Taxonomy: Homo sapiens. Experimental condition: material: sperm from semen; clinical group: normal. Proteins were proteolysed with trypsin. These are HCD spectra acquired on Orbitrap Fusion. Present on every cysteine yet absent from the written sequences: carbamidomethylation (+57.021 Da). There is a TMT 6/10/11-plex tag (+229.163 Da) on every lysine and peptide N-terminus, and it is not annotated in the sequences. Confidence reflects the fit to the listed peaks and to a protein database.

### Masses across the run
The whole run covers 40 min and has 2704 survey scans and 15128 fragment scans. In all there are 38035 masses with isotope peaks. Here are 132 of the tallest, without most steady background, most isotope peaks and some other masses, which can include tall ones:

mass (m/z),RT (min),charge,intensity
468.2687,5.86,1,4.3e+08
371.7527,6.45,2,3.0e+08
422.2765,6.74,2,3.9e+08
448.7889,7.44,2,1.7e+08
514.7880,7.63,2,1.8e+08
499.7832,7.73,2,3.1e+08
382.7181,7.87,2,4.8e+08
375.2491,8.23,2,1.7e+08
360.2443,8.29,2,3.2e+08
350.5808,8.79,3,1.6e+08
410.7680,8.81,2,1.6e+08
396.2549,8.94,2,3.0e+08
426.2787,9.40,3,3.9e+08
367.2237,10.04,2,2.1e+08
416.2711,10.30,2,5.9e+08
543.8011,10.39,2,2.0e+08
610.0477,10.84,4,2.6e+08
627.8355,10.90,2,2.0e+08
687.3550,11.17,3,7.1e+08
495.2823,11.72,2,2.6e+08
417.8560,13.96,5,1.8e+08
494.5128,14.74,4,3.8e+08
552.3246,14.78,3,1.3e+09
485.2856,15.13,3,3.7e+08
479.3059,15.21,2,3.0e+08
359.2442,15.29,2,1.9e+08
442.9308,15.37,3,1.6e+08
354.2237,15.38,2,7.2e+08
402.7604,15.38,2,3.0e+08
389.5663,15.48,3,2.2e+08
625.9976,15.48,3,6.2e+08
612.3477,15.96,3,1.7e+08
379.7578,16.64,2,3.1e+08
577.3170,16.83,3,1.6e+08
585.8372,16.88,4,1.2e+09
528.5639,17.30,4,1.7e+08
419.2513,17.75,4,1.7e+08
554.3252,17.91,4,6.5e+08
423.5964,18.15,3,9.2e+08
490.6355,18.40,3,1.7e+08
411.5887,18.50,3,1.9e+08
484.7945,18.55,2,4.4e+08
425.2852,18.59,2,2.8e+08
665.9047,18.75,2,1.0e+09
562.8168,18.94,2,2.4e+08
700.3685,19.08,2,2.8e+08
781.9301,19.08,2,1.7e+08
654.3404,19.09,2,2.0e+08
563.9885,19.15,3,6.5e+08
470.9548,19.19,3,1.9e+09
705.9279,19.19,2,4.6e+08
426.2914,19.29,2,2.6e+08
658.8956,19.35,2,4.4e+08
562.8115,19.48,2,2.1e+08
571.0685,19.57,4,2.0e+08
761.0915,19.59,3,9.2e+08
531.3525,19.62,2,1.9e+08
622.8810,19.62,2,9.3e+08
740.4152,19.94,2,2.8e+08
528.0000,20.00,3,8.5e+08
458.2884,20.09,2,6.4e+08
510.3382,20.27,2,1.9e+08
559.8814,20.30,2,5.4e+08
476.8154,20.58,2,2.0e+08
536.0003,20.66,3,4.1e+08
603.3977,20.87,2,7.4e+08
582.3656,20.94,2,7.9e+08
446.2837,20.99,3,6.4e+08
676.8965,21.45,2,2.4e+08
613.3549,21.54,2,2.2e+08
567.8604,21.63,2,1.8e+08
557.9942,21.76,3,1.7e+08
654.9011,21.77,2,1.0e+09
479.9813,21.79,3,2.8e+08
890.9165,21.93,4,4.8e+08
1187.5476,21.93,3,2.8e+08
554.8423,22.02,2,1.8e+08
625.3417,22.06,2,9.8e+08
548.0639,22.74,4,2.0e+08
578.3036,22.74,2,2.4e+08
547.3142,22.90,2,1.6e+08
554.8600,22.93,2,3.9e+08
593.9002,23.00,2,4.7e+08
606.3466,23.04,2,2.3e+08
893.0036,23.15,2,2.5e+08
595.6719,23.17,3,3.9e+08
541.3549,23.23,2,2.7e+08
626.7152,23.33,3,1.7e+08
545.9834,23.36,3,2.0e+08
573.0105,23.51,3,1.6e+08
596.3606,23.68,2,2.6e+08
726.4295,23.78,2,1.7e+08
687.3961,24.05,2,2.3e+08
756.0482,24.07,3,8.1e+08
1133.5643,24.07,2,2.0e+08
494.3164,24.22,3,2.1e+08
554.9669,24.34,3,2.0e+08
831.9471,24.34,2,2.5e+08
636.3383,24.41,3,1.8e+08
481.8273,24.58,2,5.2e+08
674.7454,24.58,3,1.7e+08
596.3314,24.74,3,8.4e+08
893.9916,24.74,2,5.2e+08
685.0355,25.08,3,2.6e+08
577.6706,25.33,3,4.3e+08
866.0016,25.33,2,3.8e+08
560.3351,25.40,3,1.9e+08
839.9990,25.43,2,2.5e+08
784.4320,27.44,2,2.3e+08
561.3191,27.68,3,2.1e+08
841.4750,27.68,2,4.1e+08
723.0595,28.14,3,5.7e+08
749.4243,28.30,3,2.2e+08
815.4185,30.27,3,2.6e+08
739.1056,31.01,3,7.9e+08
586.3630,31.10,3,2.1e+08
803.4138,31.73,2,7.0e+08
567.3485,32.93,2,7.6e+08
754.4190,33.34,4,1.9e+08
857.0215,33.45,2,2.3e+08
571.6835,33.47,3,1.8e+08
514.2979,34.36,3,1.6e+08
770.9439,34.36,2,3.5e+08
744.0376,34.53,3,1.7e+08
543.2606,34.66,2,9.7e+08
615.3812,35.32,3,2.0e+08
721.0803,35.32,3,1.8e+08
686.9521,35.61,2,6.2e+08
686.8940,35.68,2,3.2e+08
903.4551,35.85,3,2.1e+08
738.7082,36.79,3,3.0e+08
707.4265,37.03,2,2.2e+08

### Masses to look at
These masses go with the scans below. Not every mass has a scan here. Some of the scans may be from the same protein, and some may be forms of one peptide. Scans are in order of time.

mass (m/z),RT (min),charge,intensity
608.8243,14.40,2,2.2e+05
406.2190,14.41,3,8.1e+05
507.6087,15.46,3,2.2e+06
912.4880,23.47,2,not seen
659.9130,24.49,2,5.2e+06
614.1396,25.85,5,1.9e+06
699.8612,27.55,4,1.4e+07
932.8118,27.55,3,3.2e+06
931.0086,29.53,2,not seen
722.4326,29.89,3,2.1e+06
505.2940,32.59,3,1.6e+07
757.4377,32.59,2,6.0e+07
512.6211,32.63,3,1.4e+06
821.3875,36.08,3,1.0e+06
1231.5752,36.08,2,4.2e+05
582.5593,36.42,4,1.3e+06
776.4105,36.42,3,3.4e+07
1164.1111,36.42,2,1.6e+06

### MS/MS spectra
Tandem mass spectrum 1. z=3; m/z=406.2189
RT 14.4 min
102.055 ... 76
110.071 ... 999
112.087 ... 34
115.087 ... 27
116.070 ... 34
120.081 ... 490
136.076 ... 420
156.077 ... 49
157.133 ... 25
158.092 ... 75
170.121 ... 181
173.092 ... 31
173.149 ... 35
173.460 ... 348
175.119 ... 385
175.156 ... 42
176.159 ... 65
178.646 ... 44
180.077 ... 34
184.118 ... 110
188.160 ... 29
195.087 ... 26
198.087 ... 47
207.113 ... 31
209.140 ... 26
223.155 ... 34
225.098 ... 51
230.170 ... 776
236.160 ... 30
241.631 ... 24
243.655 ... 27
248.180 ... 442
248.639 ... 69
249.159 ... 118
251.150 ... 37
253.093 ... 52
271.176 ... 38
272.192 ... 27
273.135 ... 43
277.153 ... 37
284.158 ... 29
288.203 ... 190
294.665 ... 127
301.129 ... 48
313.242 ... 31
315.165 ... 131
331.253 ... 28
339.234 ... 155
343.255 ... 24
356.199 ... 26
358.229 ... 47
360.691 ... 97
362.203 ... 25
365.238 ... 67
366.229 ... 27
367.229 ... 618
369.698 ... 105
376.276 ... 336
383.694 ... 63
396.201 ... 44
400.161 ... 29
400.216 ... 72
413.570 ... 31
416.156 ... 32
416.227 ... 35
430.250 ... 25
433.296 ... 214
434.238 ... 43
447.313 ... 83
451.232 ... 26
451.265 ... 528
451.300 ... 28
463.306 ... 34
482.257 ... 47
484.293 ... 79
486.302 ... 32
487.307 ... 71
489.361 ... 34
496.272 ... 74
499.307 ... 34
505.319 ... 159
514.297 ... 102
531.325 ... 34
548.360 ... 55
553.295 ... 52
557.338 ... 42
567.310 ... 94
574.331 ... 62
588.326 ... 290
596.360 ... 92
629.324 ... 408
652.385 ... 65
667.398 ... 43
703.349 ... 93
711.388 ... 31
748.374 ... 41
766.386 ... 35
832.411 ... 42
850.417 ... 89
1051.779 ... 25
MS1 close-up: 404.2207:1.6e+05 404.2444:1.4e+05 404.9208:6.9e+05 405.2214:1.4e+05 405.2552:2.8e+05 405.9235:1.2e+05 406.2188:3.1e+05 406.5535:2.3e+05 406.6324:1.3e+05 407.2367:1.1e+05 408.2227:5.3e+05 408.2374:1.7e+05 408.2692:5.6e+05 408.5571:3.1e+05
Annotation:
175.119: y1
288.203: y2
451.265: y3
588.326: y4
294.665: y4 2+
703.349: y5
850.417: y6
367.229: b1
184.118: b1 2+
514.297: b2
629.324: b3
315.165: b3 2+
766.386: b4
383.694: b4 2+
158.092: y1-NH3
271.176: y2-NH3
434.238: y3-NH3
832.411: y6-H2O
748.374: b4-H2O
339.234: a1
486.302: a2
400.216: precursor-H2O 3+
225.098: int DH-CO
249.159: int YI-CO
253.093: int DH
273.135: int HY-CO
277.153: int YI
301.129: int HY
400.161: int FDH
416.156: int DHY
110.071: immonium H
112.087: immonium R-NH3
120.081: immonium F
136.076: immonium Y
230.170: tag ion
First choice: HFDHYIR
Reliability: very high

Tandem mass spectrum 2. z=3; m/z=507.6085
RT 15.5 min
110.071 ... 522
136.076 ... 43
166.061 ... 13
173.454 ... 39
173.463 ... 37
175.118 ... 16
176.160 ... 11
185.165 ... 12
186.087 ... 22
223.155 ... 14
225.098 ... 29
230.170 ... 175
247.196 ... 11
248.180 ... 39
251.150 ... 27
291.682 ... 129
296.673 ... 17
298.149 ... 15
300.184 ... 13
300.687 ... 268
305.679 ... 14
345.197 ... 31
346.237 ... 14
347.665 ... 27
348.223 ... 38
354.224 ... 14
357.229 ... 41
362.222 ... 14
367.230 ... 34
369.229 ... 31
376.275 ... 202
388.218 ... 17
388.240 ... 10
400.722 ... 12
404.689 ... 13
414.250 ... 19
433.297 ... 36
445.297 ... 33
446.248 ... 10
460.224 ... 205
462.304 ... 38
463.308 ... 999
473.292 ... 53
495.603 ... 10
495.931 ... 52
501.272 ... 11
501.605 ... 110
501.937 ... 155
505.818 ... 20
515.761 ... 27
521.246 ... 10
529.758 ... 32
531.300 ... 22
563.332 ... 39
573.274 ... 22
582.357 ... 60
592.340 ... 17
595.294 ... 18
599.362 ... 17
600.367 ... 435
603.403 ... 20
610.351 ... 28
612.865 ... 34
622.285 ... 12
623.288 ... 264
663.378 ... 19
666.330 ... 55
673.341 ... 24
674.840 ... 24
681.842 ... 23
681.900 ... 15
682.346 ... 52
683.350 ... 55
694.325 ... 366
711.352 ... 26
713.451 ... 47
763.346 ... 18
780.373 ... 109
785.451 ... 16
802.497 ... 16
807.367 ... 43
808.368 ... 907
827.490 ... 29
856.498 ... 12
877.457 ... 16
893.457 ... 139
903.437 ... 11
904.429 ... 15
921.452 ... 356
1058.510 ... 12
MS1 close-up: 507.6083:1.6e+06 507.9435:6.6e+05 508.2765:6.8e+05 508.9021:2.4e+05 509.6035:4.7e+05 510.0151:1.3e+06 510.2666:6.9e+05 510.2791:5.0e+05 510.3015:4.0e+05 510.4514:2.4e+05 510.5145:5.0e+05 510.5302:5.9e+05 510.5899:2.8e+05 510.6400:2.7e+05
Annotation:
376.275: y1
463.308: y2
600.367: y3
300.687: y3 2+
713.451: y4
357.229: y4 2+
827.490: y5
414.250: y5 2+
300.184: y6 3+
531.300: y7 2+
345.197: b1
460.224: b2
623.288: b3
694.325: b4
808.368: b5
921.452: b6
1058.510: b7
529.758: b7 2+
573.274: b8 2+
445.297: y2-H2O
223.155: y2-H2O 2+
582.357: y3-H2O
291.682: y3-H2O 2+
348.223: y4-H2O 2+
903.437: b6-H2O
904.429: b6-NH3
521.246: b7-NH3 2+
595.294: a3
666.330: a4
780.373: a5
893.457: a6
501.605: precursor-H2O 3+
501.937: precursor-NH3 3+
186.087: int AN
225.098: int HS
251.150: int LH
110.071: immonium H
136.076: immonium Y
230.170: tag ion
First choice: DDYANLHSK
Reliability: very high

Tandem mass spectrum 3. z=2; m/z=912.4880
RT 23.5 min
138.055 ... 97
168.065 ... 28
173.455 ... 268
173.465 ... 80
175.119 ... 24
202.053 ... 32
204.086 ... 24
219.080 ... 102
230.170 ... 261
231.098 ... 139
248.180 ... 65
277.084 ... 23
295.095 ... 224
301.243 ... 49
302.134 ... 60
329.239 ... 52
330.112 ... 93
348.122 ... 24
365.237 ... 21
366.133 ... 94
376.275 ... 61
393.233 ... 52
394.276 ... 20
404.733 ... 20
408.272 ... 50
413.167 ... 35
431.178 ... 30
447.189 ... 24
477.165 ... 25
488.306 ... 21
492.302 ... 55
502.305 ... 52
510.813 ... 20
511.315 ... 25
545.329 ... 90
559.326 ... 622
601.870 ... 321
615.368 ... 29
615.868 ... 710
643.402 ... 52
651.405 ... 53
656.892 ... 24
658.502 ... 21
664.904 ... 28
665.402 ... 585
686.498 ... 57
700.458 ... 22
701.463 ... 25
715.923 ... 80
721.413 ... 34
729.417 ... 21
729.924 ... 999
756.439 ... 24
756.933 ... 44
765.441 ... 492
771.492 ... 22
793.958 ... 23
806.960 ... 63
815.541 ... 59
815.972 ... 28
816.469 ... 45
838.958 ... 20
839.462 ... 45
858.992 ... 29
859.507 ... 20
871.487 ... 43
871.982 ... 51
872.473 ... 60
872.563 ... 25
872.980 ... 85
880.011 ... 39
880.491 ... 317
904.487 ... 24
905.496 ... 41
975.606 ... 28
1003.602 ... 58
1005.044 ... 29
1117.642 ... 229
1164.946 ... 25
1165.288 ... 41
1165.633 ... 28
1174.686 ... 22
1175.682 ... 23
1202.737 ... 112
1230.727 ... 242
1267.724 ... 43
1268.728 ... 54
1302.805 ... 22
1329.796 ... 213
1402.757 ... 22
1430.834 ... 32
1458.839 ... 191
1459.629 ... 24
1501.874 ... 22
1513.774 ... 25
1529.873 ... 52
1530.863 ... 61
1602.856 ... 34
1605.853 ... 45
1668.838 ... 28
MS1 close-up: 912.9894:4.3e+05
Annotation:
295.095: y2
366.133: y3
329.239: b1
686.498: b2
815.541: b3
872.563: b4
1003.602: b5
1117.642: b6
559.326: b6 2+
1230.727: b7
615.868: b7 2+
1329.796: b8
665.402: b8 2+
1458.839: b9
729.924: b9 2+
1529.873: b10
765.441: b10 2+
838.958: b11 2+
231.098: y2-CH4SO
277.084: y2-H2O
302.134: y3-CH4SO
348.122: y3-H2O
431.178: y4-CH4SO
477.165: y4-H2O
656.892: b8-NH3 2+
721.413: b9-NH3 2+
756.439: b10-H2O 2+
756.933: b10-NH3 2+
301.243: a1
658.502: a2
975.606: a5
1202.737: a7
1430.834: a9
1501.874: a10
880.491: precursor-CH4SO 2+
219.080: int AM[Oxidation]
447.189: int VEAM[Oxidation]
230.170: tag ion
First choice: VKEGMNIVEAM[Oxidation]E
Reliability: very high

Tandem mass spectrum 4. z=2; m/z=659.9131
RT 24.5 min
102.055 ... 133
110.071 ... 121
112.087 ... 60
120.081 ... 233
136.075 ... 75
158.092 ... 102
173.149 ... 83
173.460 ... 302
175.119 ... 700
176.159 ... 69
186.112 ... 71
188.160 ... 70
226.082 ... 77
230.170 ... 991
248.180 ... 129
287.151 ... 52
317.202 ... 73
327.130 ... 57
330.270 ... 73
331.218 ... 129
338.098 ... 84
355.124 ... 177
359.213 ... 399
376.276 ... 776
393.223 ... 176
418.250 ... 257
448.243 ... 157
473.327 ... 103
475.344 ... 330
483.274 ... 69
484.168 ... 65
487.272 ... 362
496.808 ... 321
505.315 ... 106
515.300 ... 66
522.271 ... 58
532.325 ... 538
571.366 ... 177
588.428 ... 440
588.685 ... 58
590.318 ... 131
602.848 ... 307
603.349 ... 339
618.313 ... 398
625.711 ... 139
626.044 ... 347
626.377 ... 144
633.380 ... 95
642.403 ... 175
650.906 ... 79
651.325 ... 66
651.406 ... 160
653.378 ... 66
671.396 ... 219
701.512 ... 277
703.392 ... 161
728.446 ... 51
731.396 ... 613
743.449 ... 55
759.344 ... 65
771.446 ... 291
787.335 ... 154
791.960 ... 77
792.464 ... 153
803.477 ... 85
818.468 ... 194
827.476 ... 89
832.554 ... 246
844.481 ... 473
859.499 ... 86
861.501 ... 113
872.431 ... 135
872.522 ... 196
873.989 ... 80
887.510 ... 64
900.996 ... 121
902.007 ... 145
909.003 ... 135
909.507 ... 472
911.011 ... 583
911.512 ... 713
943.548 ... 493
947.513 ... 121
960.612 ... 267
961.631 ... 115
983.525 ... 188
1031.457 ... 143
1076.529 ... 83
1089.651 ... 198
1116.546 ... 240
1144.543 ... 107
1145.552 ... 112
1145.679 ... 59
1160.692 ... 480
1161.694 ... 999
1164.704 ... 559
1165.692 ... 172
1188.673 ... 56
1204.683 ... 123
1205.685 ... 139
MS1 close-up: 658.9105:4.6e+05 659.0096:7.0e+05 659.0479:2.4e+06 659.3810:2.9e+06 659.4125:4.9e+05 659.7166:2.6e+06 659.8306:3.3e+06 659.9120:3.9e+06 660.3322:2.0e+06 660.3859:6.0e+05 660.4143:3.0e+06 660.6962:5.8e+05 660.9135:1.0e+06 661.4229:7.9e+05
Annotation:
376.276: y1
475.344: y2
588.428: y3
701.512: y4
832.554: y5
960.612: y6
359.213: b1
487.272: b2
618.313: b3
731.396: b4
844.481: b5
943.548: b6
331.218: a1
590.318: a3
650.906: precursor-H2O 2+
102.055: immonium E
230.170: tag ion
First choice: EQMILVK
Reliability: very high
Probably mixed in: IEDGNNFGVAVQEK [z=3] - y2 505.315, y3 633.380, y5 803.477, b6 872.431, b8 1076.529

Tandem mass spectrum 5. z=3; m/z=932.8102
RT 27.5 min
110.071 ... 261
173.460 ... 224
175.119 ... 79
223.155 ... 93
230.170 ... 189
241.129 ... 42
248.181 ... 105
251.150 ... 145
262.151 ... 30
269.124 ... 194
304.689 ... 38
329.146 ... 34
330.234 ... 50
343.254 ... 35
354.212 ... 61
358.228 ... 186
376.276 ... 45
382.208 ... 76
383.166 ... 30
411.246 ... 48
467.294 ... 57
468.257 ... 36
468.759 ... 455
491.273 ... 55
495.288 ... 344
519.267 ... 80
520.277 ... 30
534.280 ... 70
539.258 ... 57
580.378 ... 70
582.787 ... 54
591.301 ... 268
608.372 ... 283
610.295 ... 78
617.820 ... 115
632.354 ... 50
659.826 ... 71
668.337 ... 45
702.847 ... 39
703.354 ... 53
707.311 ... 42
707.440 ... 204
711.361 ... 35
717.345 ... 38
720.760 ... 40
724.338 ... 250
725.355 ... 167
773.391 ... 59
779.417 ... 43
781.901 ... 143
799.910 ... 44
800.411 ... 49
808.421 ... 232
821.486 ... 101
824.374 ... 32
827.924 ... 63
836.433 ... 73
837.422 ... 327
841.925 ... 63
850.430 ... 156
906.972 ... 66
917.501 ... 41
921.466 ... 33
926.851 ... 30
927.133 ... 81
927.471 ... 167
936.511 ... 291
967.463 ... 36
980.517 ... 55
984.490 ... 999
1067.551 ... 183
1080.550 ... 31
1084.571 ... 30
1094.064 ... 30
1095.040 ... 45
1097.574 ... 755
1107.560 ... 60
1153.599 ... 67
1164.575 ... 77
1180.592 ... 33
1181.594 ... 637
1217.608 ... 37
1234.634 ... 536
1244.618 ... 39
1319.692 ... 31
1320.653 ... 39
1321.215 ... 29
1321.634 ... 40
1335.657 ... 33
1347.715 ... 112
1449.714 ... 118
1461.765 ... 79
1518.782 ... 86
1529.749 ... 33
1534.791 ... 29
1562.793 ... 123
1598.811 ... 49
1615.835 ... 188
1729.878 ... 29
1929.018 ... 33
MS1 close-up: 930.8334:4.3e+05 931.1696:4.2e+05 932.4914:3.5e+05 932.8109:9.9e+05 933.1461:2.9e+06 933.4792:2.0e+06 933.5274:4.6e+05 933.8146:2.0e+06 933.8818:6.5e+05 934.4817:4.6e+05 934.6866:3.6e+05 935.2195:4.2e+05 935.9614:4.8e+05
Annotation:
175.119: y1
262.151: y2
539.258: y4
610.295: y5
724.338: y6
837.422: y7
984.490: y8
1097.574: y9
1234.634: y10
617.820: y10 2+
1347.715: y11
1461.765: y12
1518.782: y13
1615.835: y14
808.421: y14 2+
1729.878: y15
1095.040: y19 2+
358.228: b1
495.288: b2
608.372: b3
304.689: b3 2+
707.440: b4
821.486: b5
411.246: b5 2+
936.511: b6
468.759: b6 2+
1067.551: b7
534.280: b7 2+
1181.594: b8
591.301: b8 2+
1335.657: b10
668.337: b10 2+
1449.714: b11
725.355: b11 2+
1562.793: b12
781.901: b12 2+
850.430: b13 2+
906.972: b14 2+
1094.064: b17 2+
707.311: y6-NH3
967.463: y8-NH3
1080.550: y9-NH3
1217.608: y10-NH3
1598.811: y14-NH3
799.910: y14-NH3 2+
1164.575: b8-NH3
582.787: b8-NH3 2+
659.826: b10-NH3 2+
773.391: b12-NH3 2+
841.925: b13-NH3 2+
330.234: a1
467.294: a2
580.378: a3
1153.599: a8
1534.791: a12
927.133: precursor-NH3 3+
223.155: int HI-CO
251.150: int HI
269.124: int NPG
329.146: int VND
382.208: int PGNL
383.166: int NPGN
519.267: int PGNLH
632.354: int PGNLHL
110.071: immonium H
230.170: tag ion
800.411: y14-NH3 2+ M+1
927.471: precursor-NH3 3+ M+1
First choice: QHIVNDMNPGNLHLFINAYNSR
Reliability: very high

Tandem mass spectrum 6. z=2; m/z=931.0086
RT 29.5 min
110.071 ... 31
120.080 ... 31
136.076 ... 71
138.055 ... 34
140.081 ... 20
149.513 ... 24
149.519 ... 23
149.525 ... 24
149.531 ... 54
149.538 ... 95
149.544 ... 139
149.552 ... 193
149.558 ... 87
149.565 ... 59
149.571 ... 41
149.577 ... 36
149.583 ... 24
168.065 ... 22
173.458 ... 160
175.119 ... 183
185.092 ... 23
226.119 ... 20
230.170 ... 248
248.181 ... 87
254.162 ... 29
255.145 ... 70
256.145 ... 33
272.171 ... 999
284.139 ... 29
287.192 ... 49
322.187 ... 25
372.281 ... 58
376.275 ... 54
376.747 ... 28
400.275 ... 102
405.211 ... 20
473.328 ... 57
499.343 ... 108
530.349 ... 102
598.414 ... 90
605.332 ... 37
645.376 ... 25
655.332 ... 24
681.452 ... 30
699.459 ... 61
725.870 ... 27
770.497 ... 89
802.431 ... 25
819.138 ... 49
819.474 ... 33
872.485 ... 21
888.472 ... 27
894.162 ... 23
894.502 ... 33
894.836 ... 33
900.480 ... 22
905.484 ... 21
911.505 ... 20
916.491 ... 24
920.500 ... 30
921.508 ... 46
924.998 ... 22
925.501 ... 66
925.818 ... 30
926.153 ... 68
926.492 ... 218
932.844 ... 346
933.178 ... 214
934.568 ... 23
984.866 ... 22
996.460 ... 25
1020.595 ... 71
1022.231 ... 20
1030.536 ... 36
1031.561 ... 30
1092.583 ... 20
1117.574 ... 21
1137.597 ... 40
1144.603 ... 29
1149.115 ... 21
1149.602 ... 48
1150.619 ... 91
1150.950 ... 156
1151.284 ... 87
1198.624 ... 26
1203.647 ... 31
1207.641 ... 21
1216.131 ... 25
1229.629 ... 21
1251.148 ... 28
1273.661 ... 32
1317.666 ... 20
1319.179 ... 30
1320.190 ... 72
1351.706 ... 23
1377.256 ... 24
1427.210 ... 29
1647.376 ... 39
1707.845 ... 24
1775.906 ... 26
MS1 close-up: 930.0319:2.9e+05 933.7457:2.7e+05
Annotation: no assignments
First choice: unassigned

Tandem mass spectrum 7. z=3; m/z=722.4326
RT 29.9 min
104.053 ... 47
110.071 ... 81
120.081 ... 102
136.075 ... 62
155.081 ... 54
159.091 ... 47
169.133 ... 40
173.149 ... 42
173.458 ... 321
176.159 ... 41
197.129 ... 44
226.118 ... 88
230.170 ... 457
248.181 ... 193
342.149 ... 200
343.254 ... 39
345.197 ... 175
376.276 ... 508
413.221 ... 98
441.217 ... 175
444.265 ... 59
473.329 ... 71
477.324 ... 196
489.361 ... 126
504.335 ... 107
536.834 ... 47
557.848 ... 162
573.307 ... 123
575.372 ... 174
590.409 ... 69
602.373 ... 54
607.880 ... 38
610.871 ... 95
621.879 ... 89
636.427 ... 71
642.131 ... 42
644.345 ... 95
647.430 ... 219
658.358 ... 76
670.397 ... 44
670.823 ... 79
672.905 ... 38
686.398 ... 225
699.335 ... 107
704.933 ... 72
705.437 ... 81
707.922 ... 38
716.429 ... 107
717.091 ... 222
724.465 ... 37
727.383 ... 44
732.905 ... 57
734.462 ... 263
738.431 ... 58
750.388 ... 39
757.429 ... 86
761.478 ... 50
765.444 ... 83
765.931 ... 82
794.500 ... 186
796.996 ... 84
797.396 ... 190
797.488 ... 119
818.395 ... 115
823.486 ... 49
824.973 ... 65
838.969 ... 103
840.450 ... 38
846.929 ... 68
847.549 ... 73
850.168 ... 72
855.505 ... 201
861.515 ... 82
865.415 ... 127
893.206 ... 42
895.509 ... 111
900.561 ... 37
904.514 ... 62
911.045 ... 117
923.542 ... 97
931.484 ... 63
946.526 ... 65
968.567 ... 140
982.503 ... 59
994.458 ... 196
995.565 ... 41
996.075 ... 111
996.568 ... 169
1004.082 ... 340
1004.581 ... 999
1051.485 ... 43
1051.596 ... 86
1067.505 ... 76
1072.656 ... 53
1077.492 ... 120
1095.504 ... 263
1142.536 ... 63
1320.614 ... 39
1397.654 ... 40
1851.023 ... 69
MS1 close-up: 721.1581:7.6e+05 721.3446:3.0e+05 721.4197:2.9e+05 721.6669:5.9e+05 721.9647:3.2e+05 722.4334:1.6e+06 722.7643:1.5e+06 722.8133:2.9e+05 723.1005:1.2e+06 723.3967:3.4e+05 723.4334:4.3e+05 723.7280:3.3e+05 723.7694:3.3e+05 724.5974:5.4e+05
Annotation:
376.276: y1
489.361: y2
636.427: y3
794.500: y5
923.542: y6
1051.596: y7
704.933: y8 2+
761.478: y9 2+
796.996: y10 2+
861.515: y11 2+
911.045: y12 2+
345.197: b1
444.265: b2
573.307: b3
644.345: b4
757.429: b5
557.848: b6 2+
621.879: b7 2+
686.398: b8 2+
838.969: b11 2+
895.509: b12 2+
716.429: precursor-H2O 3+
120.081: immonium F
230.170: tag ion
705.437: y8 2+ M+1
First choice: DVEALKQEASFLK
Reliability: very high

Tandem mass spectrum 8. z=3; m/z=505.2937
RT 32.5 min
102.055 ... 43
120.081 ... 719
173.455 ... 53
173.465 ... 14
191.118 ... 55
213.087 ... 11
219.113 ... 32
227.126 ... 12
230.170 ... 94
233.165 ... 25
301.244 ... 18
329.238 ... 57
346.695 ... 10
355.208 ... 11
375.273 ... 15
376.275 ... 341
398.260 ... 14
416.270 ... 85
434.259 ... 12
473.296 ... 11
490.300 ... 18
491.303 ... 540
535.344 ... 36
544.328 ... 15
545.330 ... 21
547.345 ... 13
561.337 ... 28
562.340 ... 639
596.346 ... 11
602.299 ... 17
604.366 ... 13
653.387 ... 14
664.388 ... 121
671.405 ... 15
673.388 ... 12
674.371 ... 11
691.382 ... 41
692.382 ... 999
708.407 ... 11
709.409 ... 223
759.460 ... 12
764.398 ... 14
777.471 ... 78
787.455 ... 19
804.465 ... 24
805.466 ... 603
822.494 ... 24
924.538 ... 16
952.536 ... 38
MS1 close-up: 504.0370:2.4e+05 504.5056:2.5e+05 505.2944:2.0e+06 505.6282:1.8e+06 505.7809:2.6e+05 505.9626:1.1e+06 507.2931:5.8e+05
Annotation:
376.275: y1
491.303: y2
562.340: y3
709.409: y4
355.208: y4 2+
822.494: y5
329.238: b1
416.270: b2
692.382: b4
805.466: b5
952.536: b6
473.296: y2-H2O
544.328: y3-H2O
346.695: y4-NH3 2+
398.260: b2-H2O
545.330: b3-H2O
674.371: b4-H2O
787.455: b5-H2O
301.244: a1
535.344: a3
664.388: a4
777.471: a5
924.538: a6
191.118: int FA-CO
219.113: int FA
102.055: immonium E
120.081: immonium F
230.170: tag ion
First choice: VSFELFADK
Reliability: very high
Probably mixed in: GFLGCFPDIIGTHK [z=4] - b2 434.259, b3 547.345, b4 604.366, y4 671.405, b5 764.398

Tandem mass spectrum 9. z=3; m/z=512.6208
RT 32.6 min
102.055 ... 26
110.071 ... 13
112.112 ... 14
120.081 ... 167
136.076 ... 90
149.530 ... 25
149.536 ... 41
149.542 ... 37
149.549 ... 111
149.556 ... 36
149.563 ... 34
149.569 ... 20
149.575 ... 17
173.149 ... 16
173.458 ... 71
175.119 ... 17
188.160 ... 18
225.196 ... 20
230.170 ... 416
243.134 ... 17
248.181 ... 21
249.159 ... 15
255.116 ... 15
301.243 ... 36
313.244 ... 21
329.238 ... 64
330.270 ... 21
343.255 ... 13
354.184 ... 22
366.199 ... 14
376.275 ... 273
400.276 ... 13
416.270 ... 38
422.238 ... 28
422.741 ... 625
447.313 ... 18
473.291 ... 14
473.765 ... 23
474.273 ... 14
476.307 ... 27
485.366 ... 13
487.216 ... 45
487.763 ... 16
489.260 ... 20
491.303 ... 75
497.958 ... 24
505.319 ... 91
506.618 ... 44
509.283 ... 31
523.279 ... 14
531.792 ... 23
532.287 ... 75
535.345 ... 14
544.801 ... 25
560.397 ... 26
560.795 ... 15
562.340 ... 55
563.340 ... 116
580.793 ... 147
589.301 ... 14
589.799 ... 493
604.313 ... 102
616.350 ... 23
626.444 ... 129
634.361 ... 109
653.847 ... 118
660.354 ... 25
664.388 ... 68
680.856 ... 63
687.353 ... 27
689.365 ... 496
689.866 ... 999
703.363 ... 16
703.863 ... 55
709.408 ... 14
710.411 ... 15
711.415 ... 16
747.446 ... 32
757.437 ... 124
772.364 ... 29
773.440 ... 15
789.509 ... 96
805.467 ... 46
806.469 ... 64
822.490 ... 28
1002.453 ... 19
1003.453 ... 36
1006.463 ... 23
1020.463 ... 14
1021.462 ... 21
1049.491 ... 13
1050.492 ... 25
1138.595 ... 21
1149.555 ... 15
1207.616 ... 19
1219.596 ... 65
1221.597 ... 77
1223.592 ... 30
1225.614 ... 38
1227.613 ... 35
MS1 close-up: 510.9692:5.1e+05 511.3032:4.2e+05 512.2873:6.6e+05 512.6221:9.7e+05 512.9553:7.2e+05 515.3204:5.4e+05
Relative to scan 8, the neutral mass is about 21.98 Da heavier. Recurring here: scan 8's b1, b2, y1, y2, y3, y4 and y5.
Annotation:
376.275: y1
491.303: y2
562.340: y3
709.408: y4
822.490: y5
560.795: y7 2+
1207.616: y8
604.313: y8 2+
329.238: b1
416.270: b2
563.340: b3
473.291: y2-H2O
474.273: y2-NH3
805.467: y5-NH3
301.243: a1
535.345: a3
506.618: precursor-H2O 3+
120.081: immonium F
230.170: tag ion
First choice: VSFELFADK with a sodium ion in place of a proton (+21.982 Da); the site is not settled
Reliability: high

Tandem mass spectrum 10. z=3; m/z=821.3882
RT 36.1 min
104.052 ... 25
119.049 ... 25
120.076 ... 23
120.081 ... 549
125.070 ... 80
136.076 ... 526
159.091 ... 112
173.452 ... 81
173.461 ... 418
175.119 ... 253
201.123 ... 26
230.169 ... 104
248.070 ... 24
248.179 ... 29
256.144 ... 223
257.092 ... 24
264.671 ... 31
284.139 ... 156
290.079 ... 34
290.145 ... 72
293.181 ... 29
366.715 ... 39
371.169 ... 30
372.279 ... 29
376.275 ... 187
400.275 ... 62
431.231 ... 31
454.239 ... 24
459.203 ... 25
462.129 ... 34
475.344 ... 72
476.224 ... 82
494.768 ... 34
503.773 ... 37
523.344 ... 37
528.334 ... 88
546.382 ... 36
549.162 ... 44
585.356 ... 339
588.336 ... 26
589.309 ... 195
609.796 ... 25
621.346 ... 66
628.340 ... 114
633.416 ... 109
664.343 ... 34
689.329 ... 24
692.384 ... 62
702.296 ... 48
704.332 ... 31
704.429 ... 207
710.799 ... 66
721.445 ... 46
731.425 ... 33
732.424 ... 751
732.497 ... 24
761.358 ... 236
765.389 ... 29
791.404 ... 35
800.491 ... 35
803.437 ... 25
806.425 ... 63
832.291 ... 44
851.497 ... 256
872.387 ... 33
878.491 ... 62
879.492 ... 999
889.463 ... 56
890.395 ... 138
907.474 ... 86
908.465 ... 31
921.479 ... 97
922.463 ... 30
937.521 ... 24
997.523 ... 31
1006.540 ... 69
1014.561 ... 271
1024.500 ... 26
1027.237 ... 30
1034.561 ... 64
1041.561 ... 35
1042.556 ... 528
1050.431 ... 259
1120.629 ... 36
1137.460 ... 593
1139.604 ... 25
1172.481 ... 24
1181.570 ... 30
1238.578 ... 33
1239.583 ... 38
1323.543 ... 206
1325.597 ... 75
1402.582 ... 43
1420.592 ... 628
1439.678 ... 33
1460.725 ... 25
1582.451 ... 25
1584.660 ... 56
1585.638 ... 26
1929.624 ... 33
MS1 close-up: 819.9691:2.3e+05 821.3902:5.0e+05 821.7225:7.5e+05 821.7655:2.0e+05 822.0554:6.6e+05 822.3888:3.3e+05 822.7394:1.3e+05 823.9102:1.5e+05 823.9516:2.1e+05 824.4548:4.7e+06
Annotation:
175.119: y1
290.145: y2
476.224: y3
589.309: y4
704.332: y5
761.358: y6
890.395: y7
1050.431: y8
1137.460: y9
1323.543: y10
1420.592: y11
710.799: y11 2+
400.275: b2
528.334: b3
585.356: b4
732.424: b5
879.492: b6
1042.556: b7
1139.604: b8
459.203: y3-NH3
872.387: y7-H2O
1402.582: y11-H2O
372.279: a2
704.429: a5
851.497: a6
1014.561: a7
248.070: int SC
256.144: int PW-CO
284.139: int PW
290.079: int CE
371.169: int PWS
462.129: int CEGD
120.081: immonium F
136.076: immonium Y
159.091: immonium W
230.169: tag ion
First choice: GIQGFFYPWSCEGDIWDR
Reliability: very high

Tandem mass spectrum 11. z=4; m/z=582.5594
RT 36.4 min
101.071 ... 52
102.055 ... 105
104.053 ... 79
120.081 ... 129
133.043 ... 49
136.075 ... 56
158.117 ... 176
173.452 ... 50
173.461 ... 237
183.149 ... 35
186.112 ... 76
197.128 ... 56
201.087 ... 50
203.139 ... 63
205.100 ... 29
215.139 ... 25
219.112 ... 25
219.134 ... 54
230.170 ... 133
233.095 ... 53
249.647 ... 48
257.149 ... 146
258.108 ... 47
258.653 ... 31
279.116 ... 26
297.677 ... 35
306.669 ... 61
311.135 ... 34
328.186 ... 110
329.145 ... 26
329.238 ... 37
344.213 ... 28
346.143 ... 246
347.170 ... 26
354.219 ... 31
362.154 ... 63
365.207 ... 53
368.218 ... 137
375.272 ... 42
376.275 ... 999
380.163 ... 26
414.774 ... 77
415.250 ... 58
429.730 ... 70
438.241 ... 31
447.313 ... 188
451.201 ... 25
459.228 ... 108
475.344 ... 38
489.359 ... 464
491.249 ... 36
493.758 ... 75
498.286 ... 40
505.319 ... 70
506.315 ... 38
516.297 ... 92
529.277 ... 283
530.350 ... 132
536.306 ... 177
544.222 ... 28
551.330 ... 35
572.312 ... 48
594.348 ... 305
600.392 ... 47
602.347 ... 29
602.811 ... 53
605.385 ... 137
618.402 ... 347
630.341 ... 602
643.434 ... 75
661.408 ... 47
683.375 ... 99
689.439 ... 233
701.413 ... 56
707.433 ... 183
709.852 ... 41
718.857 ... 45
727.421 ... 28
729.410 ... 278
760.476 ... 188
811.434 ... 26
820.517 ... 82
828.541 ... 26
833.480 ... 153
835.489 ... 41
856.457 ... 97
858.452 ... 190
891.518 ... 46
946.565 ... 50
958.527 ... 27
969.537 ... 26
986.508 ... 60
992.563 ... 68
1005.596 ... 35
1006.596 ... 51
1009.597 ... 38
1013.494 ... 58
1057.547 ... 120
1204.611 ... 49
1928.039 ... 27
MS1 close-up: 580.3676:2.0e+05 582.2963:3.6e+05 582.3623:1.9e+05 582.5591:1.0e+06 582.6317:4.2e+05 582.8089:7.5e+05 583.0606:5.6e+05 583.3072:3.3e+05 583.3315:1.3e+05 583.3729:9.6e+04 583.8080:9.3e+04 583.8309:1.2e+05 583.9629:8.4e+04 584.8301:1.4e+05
Annotation:
376.275: y1
489.359: y2
618.402: y3
689.439: y4
760.476: y5
891.518: y6
992.563: y7
344.213: b1
415.250: b2
516.297: b3
630.341: b4
729.410: b5
858.452: b6
986.508: b7
1057.547: b8
1204.611: b9
600.392: y3-H2O
498.286: b3-H2O
602.347: a4
701.413: a5
201.087: int AE
205.100: int MT-CO
219.112: int AF
233.095: int MT
258.108: int EQ
279.116: int FM
311.135: int EQA-H2O
329.145: int EQA
347.170: int QAF
362.154: int FMT-H2O
380.163: int FMT
451.201: int AFMT
101.071: immonium Q
102.055: immonium E
104.053: immonium M
120.081: immonium F
230.170: tag ion
First choice: NATNVEQAFMTMAAEIK
Reliability: very high

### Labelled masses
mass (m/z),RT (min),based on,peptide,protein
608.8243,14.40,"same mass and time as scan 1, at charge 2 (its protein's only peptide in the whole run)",HFDHYIR,KYAT1 (rests on one peptide)
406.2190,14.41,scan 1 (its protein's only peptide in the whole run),HFDHYIR,KYAT1 (rests on one peptide)
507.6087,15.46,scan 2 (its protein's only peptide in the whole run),DDYANLHSK,GGPS1 (rests on one peptide)
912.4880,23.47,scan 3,VKEGMNIVEAM[Oxidation]E,PPIA
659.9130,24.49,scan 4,EQMILVK,COG7
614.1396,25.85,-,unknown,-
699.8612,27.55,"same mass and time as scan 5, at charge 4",QHIVNDMNPGNLHLFINAYNSR,NDRG1
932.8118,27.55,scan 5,QHIVNDMNPGNLHLFINAYNSR,NDRG1
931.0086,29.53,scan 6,unknown,-
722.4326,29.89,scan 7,DVEALKQEASFLK,COG7
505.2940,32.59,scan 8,VSFELFADK,PPIA
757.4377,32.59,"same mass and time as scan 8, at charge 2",VSFELFADK,PPIA
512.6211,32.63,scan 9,"VSFELFADK plus a sodium ion in place of a proton (+21.982 Da), site not determined",PPIA
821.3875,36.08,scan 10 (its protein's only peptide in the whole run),GIQGFFYPWSCEGDIWDR,TMEM190 (rests on one peptide)
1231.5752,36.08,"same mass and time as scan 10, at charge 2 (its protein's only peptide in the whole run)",GIQGFFYPWSCEGDIWDR,TMEM190 (rests on one peptide)
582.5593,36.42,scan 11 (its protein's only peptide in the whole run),NATNVEQAFMTMAAEIK,RAB1B (or a close relative) (rests on one peptide)
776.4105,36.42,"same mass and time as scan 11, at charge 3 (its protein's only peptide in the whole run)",NATNVEQAFMTMAAEIK,RAB1B (or a close relative) (rests on one peptide)
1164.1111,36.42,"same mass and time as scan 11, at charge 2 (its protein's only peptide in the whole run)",NATNVEQAFMTMAAEIK,RAB1B (or a close relative) (rests on one peptide)

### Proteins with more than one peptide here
- Scans 3, 8 and 9: 2 peptides of Peptidyl-prolyl cis-trans isomerase A (PPIA, P62937). These scans cover residues 20-28 and 132-143 of its 165 residues.
- Scans 4 and 7: 2 peptides of Conserved oligomeric Golgi complex subunit 7 (COG7, P83436). These scans cover residues 72-91 of its 770 residues.